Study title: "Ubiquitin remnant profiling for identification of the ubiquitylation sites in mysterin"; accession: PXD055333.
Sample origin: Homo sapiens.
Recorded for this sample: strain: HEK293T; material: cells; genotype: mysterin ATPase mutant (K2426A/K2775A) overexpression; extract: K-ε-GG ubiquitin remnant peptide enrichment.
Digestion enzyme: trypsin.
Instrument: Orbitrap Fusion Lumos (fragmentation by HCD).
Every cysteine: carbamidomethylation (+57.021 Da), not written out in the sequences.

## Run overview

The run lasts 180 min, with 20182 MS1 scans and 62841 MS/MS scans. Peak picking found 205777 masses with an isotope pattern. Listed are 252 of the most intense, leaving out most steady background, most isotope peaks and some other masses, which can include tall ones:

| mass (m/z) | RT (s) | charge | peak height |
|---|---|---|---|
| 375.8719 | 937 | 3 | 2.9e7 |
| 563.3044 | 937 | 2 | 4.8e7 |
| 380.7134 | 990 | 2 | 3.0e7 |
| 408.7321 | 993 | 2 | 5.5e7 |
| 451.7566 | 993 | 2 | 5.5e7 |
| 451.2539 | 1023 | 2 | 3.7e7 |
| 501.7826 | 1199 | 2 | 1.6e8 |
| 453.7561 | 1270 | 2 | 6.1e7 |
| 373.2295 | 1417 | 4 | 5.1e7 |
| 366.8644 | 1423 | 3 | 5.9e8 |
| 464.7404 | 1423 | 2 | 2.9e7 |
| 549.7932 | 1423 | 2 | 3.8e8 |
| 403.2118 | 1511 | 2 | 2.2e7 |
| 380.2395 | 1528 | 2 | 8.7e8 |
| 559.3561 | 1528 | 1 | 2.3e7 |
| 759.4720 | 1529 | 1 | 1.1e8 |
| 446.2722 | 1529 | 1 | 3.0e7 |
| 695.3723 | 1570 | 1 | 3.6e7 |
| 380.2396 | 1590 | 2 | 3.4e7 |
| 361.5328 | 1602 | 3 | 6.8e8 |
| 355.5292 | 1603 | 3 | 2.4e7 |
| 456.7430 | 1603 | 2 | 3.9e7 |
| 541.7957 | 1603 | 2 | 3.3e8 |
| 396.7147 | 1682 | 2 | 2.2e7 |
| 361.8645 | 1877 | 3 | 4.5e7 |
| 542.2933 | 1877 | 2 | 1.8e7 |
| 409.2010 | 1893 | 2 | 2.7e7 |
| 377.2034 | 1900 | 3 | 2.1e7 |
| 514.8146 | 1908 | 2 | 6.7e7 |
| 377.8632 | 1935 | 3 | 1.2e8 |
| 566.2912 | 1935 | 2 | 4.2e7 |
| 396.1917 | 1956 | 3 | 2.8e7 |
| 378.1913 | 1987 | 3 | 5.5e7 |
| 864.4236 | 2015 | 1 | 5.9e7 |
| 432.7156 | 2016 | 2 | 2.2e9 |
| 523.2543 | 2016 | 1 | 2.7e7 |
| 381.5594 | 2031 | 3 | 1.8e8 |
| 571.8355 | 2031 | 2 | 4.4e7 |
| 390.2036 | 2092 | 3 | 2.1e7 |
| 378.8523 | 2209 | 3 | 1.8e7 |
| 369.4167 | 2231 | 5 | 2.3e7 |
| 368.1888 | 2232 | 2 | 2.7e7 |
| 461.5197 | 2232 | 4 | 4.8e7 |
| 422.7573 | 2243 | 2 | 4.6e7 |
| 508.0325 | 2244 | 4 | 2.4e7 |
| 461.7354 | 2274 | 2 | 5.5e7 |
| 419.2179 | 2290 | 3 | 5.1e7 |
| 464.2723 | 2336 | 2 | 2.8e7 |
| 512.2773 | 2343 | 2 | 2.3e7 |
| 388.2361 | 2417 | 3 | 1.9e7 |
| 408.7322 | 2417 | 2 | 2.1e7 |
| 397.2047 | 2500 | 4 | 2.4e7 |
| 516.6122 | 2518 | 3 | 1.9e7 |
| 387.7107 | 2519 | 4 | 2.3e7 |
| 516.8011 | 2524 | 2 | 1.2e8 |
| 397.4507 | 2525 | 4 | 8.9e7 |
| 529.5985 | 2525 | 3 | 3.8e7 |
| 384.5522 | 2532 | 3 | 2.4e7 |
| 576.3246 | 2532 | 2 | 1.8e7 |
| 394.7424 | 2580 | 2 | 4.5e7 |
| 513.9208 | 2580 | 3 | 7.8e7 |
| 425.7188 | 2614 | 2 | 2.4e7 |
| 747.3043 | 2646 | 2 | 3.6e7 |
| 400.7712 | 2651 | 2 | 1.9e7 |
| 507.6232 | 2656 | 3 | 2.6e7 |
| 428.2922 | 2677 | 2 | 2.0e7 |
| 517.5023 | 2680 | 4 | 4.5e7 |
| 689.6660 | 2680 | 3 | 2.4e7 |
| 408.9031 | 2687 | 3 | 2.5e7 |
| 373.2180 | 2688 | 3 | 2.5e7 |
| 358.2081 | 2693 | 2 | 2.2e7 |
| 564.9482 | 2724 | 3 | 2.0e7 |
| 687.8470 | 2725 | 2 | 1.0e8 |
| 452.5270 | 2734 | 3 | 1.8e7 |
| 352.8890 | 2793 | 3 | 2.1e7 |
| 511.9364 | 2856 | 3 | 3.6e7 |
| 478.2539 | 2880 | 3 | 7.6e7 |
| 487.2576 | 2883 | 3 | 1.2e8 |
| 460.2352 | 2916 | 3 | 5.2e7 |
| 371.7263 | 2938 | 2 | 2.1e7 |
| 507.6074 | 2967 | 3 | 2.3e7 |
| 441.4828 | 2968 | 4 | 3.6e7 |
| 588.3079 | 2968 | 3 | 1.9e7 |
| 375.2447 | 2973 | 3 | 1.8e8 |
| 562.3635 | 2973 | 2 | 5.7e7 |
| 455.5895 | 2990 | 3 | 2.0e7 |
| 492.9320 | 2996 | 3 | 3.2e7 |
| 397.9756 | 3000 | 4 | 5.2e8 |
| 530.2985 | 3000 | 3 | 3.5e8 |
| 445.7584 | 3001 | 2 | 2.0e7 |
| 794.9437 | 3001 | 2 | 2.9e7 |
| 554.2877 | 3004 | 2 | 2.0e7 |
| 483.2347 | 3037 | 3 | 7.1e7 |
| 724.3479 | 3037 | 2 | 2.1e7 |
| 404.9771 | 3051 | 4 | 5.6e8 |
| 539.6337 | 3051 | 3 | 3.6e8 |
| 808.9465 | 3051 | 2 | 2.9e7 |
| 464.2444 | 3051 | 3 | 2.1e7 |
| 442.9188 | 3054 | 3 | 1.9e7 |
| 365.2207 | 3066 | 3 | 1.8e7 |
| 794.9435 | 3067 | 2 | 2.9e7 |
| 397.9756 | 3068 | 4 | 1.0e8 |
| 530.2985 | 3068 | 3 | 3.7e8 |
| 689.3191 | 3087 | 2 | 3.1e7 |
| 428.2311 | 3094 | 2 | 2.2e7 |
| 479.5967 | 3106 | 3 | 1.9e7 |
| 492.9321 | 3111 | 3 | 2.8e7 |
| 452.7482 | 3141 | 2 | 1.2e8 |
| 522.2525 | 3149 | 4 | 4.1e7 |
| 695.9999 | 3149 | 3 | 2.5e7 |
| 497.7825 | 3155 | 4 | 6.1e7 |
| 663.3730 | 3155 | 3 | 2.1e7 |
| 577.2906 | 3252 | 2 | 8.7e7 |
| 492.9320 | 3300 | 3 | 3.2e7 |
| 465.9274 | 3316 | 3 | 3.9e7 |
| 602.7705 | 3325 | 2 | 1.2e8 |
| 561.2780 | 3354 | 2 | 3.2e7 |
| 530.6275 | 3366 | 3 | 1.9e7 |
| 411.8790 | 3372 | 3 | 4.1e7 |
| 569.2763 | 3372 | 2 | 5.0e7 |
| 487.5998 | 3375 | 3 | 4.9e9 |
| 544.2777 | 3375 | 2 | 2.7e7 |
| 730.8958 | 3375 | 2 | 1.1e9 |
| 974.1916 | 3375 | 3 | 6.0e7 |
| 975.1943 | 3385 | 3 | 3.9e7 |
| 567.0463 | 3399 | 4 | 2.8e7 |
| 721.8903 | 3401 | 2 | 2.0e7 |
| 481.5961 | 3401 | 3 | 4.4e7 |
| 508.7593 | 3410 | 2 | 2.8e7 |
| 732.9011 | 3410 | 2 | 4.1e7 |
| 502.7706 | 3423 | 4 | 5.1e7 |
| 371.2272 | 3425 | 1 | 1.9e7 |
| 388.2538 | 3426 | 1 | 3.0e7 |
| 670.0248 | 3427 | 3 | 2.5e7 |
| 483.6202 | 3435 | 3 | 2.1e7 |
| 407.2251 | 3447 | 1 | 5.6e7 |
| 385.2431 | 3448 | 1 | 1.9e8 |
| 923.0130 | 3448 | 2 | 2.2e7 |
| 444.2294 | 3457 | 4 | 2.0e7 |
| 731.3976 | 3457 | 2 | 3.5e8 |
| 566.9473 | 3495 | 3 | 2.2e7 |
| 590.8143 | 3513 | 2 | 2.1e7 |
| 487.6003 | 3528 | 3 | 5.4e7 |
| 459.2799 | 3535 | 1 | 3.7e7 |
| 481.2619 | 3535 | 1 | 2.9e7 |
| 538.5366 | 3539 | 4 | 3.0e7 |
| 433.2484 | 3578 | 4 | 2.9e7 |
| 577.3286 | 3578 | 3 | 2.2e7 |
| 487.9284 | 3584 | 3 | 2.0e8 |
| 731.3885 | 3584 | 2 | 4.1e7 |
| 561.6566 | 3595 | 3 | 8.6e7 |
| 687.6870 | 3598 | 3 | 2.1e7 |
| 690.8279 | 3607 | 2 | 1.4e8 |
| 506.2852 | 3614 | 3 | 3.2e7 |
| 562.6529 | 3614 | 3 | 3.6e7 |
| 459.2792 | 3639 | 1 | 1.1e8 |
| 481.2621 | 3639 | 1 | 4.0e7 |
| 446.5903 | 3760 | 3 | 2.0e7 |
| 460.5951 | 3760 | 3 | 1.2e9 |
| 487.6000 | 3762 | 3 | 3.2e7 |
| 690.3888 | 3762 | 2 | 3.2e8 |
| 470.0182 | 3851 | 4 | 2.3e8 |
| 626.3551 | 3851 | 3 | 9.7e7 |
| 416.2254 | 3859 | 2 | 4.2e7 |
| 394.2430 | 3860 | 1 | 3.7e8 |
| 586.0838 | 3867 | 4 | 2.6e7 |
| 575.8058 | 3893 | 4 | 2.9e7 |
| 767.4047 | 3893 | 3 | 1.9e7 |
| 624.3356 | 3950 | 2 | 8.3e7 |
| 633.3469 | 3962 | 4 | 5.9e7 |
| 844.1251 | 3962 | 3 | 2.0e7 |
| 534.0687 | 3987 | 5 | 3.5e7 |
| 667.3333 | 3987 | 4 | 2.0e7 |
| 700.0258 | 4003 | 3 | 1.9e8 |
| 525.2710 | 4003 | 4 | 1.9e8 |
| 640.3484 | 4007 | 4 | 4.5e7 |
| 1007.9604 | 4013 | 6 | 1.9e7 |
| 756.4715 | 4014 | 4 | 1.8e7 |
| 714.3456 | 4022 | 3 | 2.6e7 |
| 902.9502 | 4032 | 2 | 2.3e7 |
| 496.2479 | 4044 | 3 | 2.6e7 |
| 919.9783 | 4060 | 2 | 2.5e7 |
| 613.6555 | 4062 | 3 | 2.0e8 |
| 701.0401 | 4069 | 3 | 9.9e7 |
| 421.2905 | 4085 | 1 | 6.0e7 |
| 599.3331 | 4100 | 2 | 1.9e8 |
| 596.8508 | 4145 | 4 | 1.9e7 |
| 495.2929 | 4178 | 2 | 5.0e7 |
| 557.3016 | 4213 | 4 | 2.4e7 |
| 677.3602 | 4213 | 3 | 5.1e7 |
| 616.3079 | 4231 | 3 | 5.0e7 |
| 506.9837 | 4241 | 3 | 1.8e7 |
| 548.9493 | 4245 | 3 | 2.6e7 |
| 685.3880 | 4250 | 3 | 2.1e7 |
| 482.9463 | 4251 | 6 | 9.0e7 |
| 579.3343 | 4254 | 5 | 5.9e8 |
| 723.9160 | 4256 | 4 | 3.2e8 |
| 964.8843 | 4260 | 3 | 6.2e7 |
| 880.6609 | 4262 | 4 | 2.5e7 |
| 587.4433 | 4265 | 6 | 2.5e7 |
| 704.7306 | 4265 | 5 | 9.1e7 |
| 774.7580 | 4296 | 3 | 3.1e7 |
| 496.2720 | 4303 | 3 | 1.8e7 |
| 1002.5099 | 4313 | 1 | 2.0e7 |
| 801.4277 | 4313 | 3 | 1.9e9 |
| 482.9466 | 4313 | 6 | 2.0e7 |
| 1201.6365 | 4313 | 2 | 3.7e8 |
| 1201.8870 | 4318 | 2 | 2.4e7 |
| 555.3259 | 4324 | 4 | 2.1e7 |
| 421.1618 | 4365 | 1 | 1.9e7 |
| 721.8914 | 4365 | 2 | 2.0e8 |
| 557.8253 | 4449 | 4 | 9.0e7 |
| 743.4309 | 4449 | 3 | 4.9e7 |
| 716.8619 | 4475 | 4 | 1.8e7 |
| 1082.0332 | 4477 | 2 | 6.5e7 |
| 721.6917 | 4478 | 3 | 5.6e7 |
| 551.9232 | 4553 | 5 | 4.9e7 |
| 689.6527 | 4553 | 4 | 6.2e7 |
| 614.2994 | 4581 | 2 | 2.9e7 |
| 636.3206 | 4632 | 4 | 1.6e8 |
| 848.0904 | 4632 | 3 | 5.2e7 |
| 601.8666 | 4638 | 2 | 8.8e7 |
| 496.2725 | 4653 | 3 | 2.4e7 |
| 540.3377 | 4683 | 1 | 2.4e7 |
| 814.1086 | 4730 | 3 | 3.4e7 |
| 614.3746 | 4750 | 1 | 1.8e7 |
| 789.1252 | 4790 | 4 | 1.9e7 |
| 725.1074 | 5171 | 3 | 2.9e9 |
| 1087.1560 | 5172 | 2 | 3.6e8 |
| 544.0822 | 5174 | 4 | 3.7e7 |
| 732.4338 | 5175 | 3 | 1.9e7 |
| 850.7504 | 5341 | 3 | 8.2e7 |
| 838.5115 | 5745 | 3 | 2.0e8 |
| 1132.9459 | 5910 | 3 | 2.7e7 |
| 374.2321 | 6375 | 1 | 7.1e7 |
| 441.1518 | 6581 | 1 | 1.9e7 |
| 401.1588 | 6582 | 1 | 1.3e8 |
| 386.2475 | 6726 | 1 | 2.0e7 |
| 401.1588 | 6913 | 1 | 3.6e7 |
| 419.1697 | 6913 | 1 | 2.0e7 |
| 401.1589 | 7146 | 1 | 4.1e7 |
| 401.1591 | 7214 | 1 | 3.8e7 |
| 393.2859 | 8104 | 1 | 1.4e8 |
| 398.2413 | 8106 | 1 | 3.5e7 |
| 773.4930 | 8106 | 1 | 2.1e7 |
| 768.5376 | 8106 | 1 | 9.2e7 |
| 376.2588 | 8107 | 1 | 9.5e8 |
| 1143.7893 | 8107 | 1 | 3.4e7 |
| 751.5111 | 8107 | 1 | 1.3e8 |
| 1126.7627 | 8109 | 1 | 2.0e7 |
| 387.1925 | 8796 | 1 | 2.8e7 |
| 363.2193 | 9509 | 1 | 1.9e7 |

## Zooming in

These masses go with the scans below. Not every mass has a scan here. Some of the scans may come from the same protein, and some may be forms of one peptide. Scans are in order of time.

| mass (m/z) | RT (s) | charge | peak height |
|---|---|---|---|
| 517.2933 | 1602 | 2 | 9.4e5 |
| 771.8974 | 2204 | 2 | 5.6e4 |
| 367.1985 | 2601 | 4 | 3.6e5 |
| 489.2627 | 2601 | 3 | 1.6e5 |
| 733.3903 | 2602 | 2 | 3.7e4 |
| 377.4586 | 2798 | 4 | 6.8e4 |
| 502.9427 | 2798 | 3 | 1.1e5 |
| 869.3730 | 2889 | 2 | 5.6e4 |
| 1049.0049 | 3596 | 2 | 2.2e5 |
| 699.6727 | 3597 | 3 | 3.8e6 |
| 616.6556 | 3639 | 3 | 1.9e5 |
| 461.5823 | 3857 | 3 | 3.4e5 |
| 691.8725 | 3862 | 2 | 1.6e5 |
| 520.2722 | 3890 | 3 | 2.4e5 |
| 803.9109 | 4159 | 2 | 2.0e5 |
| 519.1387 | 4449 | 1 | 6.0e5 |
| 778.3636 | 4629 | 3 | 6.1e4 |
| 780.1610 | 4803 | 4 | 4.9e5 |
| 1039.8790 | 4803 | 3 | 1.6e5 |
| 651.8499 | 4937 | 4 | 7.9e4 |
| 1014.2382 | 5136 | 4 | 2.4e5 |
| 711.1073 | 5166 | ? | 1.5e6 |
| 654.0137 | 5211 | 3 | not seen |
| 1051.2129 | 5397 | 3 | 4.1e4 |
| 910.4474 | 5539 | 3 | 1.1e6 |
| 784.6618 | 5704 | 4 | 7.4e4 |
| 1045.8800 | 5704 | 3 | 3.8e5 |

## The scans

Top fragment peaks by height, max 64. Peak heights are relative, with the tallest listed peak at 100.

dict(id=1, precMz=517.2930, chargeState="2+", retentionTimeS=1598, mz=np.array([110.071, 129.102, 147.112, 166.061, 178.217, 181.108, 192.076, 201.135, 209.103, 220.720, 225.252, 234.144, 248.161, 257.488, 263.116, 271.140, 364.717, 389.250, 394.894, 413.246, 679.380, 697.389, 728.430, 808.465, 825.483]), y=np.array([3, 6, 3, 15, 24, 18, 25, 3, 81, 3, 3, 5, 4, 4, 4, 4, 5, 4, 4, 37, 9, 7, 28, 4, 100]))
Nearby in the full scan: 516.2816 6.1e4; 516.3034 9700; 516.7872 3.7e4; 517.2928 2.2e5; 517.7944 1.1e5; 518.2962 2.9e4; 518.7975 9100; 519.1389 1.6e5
Best candidate: AHPPELK[GG]K [very likely, 95%]
Annotation: y1 = 147.112; y2 = 389.250; y5 = 728.430; y5²⁺ = 364.717; y6 = 825.483; y6²⁺ = 413.246; b2 = 209.103; y1-H2O = 129.102; y6-NH3 = 808.465; a2 = 181.108; int(PPELK[GG]) = 679.380; Imm-H = 110.071

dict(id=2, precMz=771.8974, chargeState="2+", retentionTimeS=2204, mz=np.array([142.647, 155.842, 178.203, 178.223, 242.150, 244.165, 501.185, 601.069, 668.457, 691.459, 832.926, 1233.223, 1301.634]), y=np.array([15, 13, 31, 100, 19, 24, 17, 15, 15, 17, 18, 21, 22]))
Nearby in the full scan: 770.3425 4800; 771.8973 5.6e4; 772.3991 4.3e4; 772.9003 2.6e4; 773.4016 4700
Best candidate: LQASNVTNK[GG]NDPK [toss-up, 60%] or anything else [toss-up, 40%]
Annotation: y2 = 244.165; y11 = 1301.634; b2 = 242.150

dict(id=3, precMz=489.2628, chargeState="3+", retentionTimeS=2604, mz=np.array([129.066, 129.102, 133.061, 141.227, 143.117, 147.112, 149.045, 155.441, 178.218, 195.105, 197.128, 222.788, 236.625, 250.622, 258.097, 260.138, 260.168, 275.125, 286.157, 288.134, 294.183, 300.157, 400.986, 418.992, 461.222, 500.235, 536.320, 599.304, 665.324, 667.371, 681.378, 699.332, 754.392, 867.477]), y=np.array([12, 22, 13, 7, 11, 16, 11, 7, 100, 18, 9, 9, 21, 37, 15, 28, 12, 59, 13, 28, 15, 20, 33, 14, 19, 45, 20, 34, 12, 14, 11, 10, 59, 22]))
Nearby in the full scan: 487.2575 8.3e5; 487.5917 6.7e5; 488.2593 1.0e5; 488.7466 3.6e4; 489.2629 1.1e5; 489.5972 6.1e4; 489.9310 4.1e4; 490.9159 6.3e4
Best candidate: HHPQVLSMK[GG]FK [near certain, 99%]
Annotation: y1 = 147.112; y2 = 294.183; y3 = 536.320; y5 = 754.392; y6 = 867.477; b2 = 275.125; b4 = 500.235; b4²⁺ = 250.622; b5 = 599.304; b5²⁺ = 300.157; y1-H2O = 129.102; int(SMK[GG]) = 461.222

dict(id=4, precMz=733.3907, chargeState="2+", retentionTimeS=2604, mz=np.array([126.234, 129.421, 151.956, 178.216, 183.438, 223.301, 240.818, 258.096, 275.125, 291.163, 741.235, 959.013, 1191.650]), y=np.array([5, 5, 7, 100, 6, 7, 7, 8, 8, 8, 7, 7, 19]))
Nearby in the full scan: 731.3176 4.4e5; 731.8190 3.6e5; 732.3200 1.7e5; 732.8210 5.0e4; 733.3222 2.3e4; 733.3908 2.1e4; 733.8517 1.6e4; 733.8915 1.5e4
Best candidate: HHPQVLSMK[GG]FK [toss-up, 50%] or HHPQVLSMKFK[GG] [long shot, 5%] or anything else [toss-up, 45%]
Same sequence; the site is what is uncertain.
Annotation (top candidate): y9 = 1191.650; b2 = 275.125

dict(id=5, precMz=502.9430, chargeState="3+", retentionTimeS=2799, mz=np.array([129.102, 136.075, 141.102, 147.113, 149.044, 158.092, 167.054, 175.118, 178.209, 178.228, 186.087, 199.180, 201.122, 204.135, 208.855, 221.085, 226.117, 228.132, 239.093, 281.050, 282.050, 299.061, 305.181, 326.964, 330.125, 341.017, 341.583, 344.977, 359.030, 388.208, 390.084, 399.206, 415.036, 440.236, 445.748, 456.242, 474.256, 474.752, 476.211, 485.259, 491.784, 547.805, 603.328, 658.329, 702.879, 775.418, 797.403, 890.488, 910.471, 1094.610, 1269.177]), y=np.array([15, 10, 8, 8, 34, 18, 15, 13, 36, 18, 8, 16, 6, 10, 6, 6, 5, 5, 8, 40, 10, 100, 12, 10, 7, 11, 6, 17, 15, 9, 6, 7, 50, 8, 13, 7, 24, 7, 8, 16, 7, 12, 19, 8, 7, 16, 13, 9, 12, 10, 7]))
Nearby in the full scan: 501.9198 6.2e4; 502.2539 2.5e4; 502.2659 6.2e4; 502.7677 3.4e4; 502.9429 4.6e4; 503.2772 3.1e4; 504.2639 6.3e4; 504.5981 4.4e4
Best candidate: NAVQALIDK[GG]HQR [near certain, 99%]
Annotation: y1 = 175.118; y3 = 440.236; y5 = 797.403; y5²⁺ = 399.206; y6 = 910.471; y8 = 1094.610; y8²⁺ = 547.805; b2 = 186.087; y9-NH3²⁺ = 603.328; b11-NH3²⁺ = 658.329; a2 = 158.092

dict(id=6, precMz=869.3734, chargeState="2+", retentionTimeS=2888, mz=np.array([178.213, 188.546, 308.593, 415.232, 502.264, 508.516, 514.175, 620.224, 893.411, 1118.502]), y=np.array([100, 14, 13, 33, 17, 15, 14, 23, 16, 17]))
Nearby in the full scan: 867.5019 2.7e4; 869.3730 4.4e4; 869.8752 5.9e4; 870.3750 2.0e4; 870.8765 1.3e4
Best candidate: [Gln->pyro-Glu]-QYTEDMDQK[GG]SPGNK [toss-up, 60%] or anything else [toss-up, 40%]
Annotation: y4 = 415.232; y5 = 502.264; b5 = 620.224

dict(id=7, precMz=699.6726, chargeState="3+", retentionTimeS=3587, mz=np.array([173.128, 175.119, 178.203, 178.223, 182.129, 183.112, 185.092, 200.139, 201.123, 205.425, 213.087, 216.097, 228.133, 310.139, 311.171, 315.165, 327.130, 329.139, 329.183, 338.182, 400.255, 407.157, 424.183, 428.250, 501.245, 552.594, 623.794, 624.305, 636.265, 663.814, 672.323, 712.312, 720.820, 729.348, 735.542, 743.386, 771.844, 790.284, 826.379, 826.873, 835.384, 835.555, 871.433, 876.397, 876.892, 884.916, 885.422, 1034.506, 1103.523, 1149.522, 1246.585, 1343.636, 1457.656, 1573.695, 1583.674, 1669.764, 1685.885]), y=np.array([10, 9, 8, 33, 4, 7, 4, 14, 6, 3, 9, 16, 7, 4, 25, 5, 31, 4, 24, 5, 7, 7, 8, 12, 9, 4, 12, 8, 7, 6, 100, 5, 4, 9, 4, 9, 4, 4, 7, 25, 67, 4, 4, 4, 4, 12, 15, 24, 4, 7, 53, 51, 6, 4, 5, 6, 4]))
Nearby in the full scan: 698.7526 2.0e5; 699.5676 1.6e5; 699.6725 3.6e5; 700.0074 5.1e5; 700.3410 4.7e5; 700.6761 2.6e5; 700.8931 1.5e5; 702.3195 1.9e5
Best candidate: LSQVPDNPPDYQK[GG]YYR [near certain, 99%]
Annotation: y1 = 175.119; y2 = 338.182; y3 = 501.245; y4 = 743.386; y5 = 871.433; y6 = 1034.506; y7 = 1149.522; y8 = 1246.585; y8²⁺ = 623.794; y9 = 1343.636; y9²⁺ = 672.323; y10²⁺ = 729.348; y12 = 1669.764; y12²⁺ = 835.384; y13²⁺ = 884.916; b2 = 201.123; b3 = 329.183; b4 = 428.250; y9-NH3²⁺ = 663.814; y12-H2O²⁺ = 826.379; y12-NH3²⁺ = 826.873; y13-NH3²⁺ = 876.397; b2-H2O = 183.112; b3-H2O = 311.171; a2 = 173.128; a4 = 400.255; int(PD-CO) = 185.092; int(QV-CO) = 200.139; int(PD) = 213.087; int(SQ) = 216.097; int(QV) = 228.133; int(PPD) = 310.139; int(SQV) = 315.165; int(PDN) = 327.130; int(DYQ) = 407.157; int(PDNP) = 424.183; int(PDNPPD) = 636.265; y13-NH3²⁺ iso1 = 876.892; y13²⁺ iso1 = 885.422

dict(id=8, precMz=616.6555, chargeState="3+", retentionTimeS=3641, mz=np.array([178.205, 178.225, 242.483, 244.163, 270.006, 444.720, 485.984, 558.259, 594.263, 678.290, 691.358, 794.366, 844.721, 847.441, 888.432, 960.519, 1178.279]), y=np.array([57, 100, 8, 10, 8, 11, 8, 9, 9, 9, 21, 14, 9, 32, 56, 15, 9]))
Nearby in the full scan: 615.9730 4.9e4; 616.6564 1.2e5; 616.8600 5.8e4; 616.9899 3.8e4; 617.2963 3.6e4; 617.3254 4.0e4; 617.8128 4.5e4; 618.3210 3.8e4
Best candidate: HVSPAGAAVGIPLSEDEAK [toss-up, 60%] or anything else [toss-up, 40%]
Annotation: y6 = 678.290; y8 = 888.432; y8²⁺ = 444.720; b8 = 691.358; b10 = 847.441; b11 = 960.519

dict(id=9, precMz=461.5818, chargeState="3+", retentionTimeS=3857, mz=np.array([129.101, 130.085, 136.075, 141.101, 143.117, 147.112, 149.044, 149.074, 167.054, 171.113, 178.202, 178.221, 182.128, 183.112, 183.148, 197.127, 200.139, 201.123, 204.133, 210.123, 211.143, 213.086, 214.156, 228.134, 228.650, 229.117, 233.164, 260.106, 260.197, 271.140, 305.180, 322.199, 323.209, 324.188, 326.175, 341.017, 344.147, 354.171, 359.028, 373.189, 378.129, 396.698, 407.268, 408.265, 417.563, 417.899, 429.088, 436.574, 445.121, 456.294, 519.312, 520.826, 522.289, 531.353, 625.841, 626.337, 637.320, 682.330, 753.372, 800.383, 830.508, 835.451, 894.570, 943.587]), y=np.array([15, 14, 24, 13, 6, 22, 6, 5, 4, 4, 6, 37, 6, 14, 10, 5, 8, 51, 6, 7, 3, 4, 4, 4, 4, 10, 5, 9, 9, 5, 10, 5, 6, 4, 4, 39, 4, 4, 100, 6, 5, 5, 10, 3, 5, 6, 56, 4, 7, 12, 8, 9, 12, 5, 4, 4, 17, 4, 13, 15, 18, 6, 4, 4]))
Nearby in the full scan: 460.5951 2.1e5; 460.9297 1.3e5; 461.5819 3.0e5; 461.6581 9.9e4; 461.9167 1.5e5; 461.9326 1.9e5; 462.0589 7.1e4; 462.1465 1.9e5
Best candidate: QVLK[GG]YDDFLK [near certain, 99%]
Annotation: y1 = 147.112; y2 = 260.197; y3 = 407.268; y3²⁺ = 204.133; y4 = 522.289; y5 = 637.320; y6 = 800.383; b2 = 228.134; y1-H2O = 129.101; y1-NH3 = 130.085; b2-H2O = 210.123; b3-H2O = 323.209; b3-NH3 = 324.188; a2 = 200.139; int(DDF) = 378.129; Imm-Y = 136.075

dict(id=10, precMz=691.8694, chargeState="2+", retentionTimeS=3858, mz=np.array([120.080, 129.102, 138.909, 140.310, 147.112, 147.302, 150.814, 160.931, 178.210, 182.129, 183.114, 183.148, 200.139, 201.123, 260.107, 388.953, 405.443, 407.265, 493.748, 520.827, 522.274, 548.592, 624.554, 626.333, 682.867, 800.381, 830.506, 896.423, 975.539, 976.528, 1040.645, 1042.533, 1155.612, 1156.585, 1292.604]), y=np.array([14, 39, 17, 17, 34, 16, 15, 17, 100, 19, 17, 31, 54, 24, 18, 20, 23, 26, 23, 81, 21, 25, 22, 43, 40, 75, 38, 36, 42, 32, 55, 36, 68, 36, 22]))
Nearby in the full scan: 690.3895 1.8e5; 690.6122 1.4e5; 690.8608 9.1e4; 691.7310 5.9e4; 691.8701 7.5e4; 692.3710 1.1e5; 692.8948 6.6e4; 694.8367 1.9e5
Same neutral mass as scan 9, in a different charge state and at about the same time. Shared peaks include that scan's y1, y3 and y6.
Best candidate: QVLK[GG]YDDFLK [near certain, 99%]
Annotation: y1 = 147.112; y3 = 407.265; y6 = 800.381; y7 = 1042.533; y8 = 1155.612; y1-H2O = 129.102; a2 = 200.139; precursor-H2O²⁺ = 682.867; Imm-F = 120.080

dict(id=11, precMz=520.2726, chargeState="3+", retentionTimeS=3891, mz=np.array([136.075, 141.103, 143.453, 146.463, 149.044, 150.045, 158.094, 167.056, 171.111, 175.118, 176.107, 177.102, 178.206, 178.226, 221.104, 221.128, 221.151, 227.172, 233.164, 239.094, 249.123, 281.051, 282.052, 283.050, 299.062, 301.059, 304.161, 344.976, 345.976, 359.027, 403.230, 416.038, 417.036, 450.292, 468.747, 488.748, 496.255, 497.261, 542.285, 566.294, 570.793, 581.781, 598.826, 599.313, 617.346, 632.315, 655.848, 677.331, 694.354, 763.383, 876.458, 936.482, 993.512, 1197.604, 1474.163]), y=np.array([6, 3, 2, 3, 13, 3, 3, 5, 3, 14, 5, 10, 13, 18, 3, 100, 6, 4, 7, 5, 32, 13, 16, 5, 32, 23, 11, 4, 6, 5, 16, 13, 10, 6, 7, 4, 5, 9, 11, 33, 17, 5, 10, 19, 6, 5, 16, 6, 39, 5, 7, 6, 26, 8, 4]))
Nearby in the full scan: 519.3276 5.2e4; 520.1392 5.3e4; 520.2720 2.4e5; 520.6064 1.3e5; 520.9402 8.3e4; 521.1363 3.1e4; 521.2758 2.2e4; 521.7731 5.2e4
Best candidate: not identified

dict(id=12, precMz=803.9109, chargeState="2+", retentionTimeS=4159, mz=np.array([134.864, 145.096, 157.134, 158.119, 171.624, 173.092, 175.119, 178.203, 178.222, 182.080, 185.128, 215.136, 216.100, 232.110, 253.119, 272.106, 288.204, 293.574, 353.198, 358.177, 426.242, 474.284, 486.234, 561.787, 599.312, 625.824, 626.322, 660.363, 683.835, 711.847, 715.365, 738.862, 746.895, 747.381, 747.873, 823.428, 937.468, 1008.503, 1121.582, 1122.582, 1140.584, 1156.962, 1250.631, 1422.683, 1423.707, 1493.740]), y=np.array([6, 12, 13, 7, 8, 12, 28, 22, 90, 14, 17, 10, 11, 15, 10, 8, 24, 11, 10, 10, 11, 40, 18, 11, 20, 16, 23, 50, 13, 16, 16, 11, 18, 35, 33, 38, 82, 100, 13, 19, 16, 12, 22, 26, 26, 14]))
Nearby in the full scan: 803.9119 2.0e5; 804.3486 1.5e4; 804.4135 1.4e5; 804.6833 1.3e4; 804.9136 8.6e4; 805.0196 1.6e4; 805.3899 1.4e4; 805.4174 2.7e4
Best candidate: LAGDK[GG]ANYWWLR [near certain, 99%]
Annotation: y1 = 175.119; y2 = 288.204; y3 = 474.284; y4 = 660.363; y5 = 823.428; y6 = 937.468; y7 = 1008.503; y8 = 1250.631; y8²⁺ = 625.824; y10 = 1422.683; y10²⁺ = 711.847; y11 = 1493.740; y11²⁺ = 747.381; b2 = 185.128; b5 = 599.312; y11-NH3²⁺ = 738.862; a2 = 157.134; y8²⁺ iso1 = 626.322

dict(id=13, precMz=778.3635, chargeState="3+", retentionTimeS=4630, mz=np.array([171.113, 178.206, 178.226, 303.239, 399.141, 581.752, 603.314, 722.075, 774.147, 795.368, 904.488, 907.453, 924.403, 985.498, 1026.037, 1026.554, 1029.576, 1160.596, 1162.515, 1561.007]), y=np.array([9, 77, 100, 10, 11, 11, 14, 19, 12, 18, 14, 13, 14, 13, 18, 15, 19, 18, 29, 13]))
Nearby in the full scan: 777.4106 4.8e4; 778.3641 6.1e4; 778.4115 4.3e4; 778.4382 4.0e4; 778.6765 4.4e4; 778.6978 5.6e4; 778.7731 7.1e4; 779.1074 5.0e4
Best candidate: LASIDEK[GG]NWPSDEMPDFPK [toss-up, 60%] or anything else [toss-up, 40%]
Annotation: y5 = 603.314; y10 = 1162.515; y10²⁺ = 581.752; b8 = 985.498

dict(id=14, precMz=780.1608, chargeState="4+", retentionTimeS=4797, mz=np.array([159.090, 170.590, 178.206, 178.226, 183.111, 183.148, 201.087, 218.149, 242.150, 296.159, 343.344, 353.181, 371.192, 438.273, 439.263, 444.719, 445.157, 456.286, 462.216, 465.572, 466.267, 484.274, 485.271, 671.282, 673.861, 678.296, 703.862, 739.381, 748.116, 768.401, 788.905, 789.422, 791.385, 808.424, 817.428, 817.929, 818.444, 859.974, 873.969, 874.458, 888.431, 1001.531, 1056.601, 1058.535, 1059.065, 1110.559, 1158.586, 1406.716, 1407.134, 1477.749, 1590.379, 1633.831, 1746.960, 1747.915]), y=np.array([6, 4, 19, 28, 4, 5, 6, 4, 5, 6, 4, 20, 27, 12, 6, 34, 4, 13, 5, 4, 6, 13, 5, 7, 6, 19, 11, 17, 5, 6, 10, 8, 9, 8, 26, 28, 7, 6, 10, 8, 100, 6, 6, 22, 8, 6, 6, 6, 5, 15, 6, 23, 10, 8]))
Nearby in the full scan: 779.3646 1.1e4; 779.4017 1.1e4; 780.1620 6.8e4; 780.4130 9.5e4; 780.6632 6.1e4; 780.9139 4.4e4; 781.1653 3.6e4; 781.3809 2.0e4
Best candidate: EALGIPAAASFK[GG]HVSPAGAAVGIPLSEDEAK [very likely, 90%]
Annotation: y2 = 218.149; y4 = 462.216; y6 = 678.296; y7 = 791.385; y8 = 888.431; y8²⁺ = 444.719; y9 = 1001.531; y10 = 1058.535; b2 = 201.087; b4 = 371.192; b5 = 484.274; b22²⁺ = 1059.065; y21-NH3²⁺ = 1110.559; b3-H2O = 296.159; b4-H2O = 353.181; b5-H2O = 466.267; b15-NH3²⁺ = 788.905; b30-NH3²⁺ = 1477.749; int(ALG) = 242.150; int(EDEA) = 445.157

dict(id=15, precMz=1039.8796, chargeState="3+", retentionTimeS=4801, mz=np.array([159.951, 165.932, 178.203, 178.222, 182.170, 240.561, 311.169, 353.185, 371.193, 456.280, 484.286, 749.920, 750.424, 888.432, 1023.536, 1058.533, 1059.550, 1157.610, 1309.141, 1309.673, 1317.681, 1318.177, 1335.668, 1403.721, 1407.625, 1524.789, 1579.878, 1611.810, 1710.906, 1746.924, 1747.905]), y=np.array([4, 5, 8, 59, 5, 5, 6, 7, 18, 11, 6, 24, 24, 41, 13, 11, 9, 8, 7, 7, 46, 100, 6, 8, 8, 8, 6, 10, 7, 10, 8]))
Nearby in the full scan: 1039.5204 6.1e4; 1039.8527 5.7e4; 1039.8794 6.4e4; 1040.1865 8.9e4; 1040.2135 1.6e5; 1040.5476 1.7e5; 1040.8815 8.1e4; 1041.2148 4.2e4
Same neutral mass as scan 14, in a different charge state and at about the same time. The peaks in common include that scan's b4, y8 and y10.
Best candidate: EALGIPAAASFK[GG]HVSPAGAAVGIPLSEDEAK [very likely, 90%]
Annotation: y8 = 888.432; y10 = 1058.533; y11 = 1157.610; y16 = 1524.789; y17 = 1611.810; y18 = 1710.906; y26²⁺ = 1317.681; b4 = 371.193; b4-H2O = 353.185; int(PAAA) = 311.169; y26²⁺ iso1 = 1318.177

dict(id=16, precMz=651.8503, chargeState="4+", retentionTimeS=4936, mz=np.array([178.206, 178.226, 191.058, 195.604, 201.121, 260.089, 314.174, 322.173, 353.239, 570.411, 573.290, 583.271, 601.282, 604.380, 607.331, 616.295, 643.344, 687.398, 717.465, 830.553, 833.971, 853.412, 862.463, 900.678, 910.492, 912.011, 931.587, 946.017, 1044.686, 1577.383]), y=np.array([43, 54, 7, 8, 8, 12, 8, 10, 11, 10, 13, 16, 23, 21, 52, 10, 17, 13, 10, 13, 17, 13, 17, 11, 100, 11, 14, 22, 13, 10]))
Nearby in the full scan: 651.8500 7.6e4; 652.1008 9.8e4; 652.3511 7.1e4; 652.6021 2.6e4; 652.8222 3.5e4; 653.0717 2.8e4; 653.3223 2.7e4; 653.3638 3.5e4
Best candidate: EVSDGIIAPGYEEEALTILSK[GG]KK [toss-up, 45%] or EVSDGIIAPGYEEEALTILSKK[GG]K [toss-up, 40%]
Same sequence; the site is what is uncertain.
Annotation (top candidate): y4 = 604.380; y5 = 717.465; y6 = 830.553; y7 = 931.587; y8 = 1044.686; y11²⁺ = 687.398; y15²⁺ = 910.492; y15³⁺ = 607.331; y16²⁺ = 946.017; b6 = 601.282; b6-H2O = 583.271; a2 = 201.121; a6 = 573.290; int(SDG) = 260.089

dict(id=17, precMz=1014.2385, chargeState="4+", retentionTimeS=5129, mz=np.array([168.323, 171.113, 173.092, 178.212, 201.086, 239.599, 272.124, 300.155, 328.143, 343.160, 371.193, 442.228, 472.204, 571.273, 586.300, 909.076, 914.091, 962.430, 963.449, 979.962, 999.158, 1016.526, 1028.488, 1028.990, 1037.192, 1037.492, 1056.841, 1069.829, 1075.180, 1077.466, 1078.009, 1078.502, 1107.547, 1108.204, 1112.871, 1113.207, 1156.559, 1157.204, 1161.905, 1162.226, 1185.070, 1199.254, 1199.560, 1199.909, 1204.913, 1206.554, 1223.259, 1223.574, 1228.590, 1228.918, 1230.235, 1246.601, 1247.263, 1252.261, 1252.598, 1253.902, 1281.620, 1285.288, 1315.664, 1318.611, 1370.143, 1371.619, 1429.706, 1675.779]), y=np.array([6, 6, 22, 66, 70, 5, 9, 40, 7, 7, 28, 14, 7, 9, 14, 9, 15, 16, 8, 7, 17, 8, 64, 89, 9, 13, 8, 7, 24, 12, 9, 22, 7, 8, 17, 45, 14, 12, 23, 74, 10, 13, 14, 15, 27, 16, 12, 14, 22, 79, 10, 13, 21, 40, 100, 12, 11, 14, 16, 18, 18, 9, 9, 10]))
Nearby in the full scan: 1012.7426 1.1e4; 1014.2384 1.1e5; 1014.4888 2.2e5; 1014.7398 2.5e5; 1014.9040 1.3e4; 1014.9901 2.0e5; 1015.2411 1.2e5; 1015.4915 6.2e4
Best candidate: AEVAAEFLNDRVPNCNVVPHFNK[GG]IQDFNDTFYR [very likely, 90%]
Annotation: y4 = 586.300; y7 = 962.430; y8 = 1077.466; y10 = 1318.611; y14²⁺ = 979.962; y15²⁺ = 1028.488; y16²⁺ = 1078.009; y21²⁺ = 1370.143; y25³⁺ = 1075.180; y26³⁺ = 1112.871; y27³⁺ = 1161.905; y28³⁺ = 1204.913; y29³⁺ = 1228.590; y30³⁺ = 1252.261; y31³⁺ = 1285.288; b2 = 201.086; b3 = 300.155; b4 = 371.193; b5 = 442.228; b6 = 571.273; b12 = 1315.664; b11-NH3 = 1199.560; a2 = 173.092; int(AAE) = 272.124; int(LND) = 343.160; y15²⁺ iso1 = 1028.990; y16²⁺ iso1 = 1078.502; y26³⁺ iso1 = 1113.207; y29³⁺ iso1 = 1228.918; y30³⁺ iso1 = 1252.598

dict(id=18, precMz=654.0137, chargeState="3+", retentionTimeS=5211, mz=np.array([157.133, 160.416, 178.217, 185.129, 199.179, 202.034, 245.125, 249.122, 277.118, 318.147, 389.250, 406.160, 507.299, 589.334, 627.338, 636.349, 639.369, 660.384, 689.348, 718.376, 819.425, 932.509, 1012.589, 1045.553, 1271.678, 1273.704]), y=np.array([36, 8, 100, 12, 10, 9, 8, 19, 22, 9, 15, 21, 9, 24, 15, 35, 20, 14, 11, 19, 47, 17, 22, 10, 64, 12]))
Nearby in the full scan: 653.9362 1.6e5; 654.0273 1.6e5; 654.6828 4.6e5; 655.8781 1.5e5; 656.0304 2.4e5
Best candidate: ALFEEVPELLTEAEK[GG]K [very likely, 90%]
Annotation: y2 = 389.250; y4 = 589.334; y5 = 718.376; y6 = 819.425; y7 = 932.509; y10 = 1271.678; y10²⁺ = 636.349; b2 = 185.129; b6 = 689.348; y10-H2O²⁺ = 627.338; a2 = 157.133; int(FE-CO) = 249.122; int(FE) = 277.118; int(FEE) = 406.160

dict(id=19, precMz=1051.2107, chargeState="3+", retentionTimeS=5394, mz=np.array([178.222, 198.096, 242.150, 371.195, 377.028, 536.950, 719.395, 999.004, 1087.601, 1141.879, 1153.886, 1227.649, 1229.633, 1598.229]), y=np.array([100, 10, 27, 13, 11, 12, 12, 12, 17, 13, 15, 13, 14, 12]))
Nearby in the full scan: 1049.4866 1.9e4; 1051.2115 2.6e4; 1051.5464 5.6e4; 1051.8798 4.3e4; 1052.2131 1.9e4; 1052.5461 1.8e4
Best candidate: LQEVLDYLTNSASLQM[Oxidation]K[GG]SPAITATLEGK [toss-up, 60%] or anything else [toss-up, 40%]
Annotation: y7 = 719.395; y11 = 1087.601; y22²⁺ = 1227.649; b2 = 242.150; b3 = 371.195

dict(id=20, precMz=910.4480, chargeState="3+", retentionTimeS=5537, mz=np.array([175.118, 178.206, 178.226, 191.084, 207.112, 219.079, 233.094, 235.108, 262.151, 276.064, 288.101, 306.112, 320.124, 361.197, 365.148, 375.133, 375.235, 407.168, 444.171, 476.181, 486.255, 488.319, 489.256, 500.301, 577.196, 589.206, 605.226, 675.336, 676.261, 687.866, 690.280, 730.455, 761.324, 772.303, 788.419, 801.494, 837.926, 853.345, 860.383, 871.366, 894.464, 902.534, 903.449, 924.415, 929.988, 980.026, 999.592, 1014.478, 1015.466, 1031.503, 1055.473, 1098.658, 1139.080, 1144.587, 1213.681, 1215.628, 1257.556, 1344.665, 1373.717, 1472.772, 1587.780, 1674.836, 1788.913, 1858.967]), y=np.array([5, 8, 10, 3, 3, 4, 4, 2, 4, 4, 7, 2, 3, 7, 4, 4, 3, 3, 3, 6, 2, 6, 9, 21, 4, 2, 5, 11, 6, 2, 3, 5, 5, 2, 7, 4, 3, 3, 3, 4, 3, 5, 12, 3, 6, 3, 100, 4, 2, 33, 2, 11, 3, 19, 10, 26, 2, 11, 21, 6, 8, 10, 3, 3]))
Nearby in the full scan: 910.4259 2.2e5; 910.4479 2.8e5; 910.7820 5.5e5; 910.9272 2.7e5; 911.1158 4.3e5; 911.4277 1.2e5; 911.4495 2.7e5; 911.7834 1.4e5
Best candidate: MSSFGDFVALSDVCDVPTAK[GG]IISR [near certain, 99%]
Annotation: y1 = 175.118; y2 = 262.151; y3 = 375.235; y4 = 488.319; y5 = 730.455; y6 = 801.494; y7 = 902.534; y8 = 999.592; y8²⁺ = 500.301; y9 = 1098.658; y10 = 1213.681; y11 = 1373.717; y12 = 1472.772; y14 = 1674.836; y14²⁺ = 837.926; y15²⁺ = 894.464; y16 = 1858.967; y16²⁺ = 929.988; y20²⁺ = 1139.080; b2 = 219.079; b3 = 306.112; b7 = 772.303; b8 = 871.366; b10 = 1055.473; b12 = 1257.556; b3-H2O = 288.101; b8-H2O = 853.345; a2 = 191.084; int(SF-CO) = 207.112; int(SF) = 235.108; int(CD) = 276.064; int(FGD) = 320.124; int(DVC) = 375.133
Apparently also in the isolation window: MTDQEAIQDLWQWR (2+, m/z 910.43): b2 = 233.094; y2 = 361.197; b4 = 476.181; y3 = 489.256; b5 = 605.226; y4 = 675.336; b6 = 676.261; y5 = 788.419; y6 = 903.449; y7 = 1031.503; y8 = 1144.587; y9 = 1215.628; y10 = 1344.665

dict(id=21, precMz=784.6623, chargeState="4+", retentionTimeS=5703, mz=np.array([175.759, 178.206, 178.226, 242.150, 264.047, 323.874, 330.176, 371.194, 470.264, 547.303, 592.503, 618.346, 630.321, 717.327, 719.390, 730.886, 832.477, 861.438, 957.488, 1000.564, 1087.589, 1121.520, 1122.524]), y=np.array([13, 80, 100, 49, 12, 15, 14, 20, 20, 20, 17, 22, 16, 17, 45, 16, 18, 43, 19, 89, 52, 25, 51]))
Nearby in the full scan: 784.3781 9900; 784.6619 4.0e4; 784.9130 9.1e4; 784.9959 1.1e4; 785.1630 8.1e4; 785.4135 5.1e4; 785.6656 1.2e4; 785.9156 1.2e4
Best candidate: LQEVLDYLTNSASLQMK[GG]SPAITATLEGK [very likely, 90%]
Annotation: y5 = 547.303; y6 = 618.346; y7 = 719.390; y8 = 832.477; y10 = 1000.564; y11 = 1087.589; y13²⁺ = 730.886; b2 = 242.150; b3 = 371.194; b4 = 470.264; b7 = 861.438; b8-NH3 = 957.488; int(K[GG]S) = 330.176

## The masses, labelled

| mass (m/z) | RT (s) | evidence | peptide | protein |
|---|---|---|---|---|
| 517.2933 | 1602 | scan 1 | AHPPELK[GG]K | SNRPG (or a close relative) |
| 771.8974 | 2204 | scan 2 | LQASNVTNK[GG]NDPK (uncertain) | RALY, if the peptide is right |
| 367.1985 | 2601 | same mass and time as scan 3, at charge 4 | HHPQVLSMK[GG]FK | ATIC |
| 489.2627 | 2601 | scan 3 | HHPQVLSMK[GG]FK | ATIC |
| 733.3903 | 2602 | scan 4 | HHPQVLSMK[GG]FK (uncertain) | ATIC, if the peptide is right |
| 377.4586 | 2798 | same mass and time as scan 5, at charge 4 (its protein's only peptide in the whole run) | NAVQALIDK[GG]HQR | TMEM68 (rests on one peptide) |
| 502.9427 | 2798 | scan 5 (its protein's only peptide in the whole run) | NAVQALIDK[GG]HQR | TMEM68 (rests on one peptide) |
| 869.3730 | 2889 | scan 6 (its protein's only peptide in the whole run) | [Gln->pyro-Glu]-QYTEDMDQK[GG]SPGNK (uncertain) | MIOS, if the peptide is right (rests on one peptide) |
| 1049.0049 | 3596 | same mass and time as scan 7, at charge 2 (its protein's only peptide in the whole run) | LSQVPDNPPDYQK[GG]YYR | LSS (rests on one peptide) |
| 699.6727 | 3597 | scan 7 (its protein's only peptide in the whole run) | LSQVPDNPPDYQK[GG]YYR | LSS (rests on one peptide) |
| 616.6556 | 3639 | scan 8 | HVSPAGAAVGIPLSEDEAK (uncertain) | ATIC, if the peptide is right |
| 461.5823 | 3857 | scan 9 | QVLK[GG]YDDFLK | ARHGAP1 |
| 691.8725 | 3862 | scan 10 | QVLK[GG]YDDFLK | ARHGAP1 |
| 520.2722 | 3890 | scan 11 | no label | - |
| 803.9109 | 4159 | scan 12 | LAGDK[GG]ANYWWLR | ATIC |
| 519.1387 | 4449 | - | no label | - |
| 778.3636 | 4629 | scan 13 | LASIDEK[GG]NWPSDEMPDFPK (uncertain) | ARHGAP1, if the peptide is right |
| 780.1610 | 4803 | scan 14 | EALGIPAAASFK[GG]HVSPAGAAVGIPLSEDEAK | ATIC |
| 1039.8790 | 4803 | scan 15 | EALGIPAAASFK[GG]HVSPAGAAVGIPLSEDEAK | ATIC |
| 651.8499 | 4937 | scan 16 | EVSDGIIAPGYEEEALTILSK[GG]KK (site uncertain) | ATIC |
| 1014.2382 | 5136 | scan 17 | AEVAAEFLNDRVPNCNVVPHFNK[GG]IQDFNDTFYR | UBA3 |
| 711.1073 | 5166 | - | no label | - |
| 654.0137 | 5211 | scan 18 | ALFEEVPELLTEAEK[GG]K | ATIC |
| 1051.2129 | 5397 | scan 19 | LQEVLDYLTNSASLQM[Oxidation]K[GG]SPAITATLEGK (uncertain) | UBA3, if the peptide is right |
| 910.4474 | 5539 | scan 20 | MSSFGDFVALSDVCDVPTAK[GG]IISR | ATIC |
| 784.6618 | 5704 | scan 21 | LQEVLDYLTNSASLQMK[GG]SPAITATLEGK | UBA3 |
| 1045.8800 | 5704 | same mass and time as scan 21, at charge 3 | LQEVLDYLTNSASLQMK[GG]SPAITATLEGK | UBA3 |

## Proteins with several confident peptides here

- Scans 3, 12, 14, 15, 16, 18 and 20: 6 peptides of Bifunctional purine biosynthesis protein ATIC (ATIC, P31939). These scans cover residues 255-285, 312-358, 457-479 and 510-525 of its 592 residues. Scans 4 and 8 may belong here too.
- Scans 17 and 21: 2 peptides of NEDD8-activating enzyme E1 catalytic subunit (UBA3, Q8TBC4). These scans cover residues 125-157 and 382-409 of its 463 residues. Scan 19 may belong here too.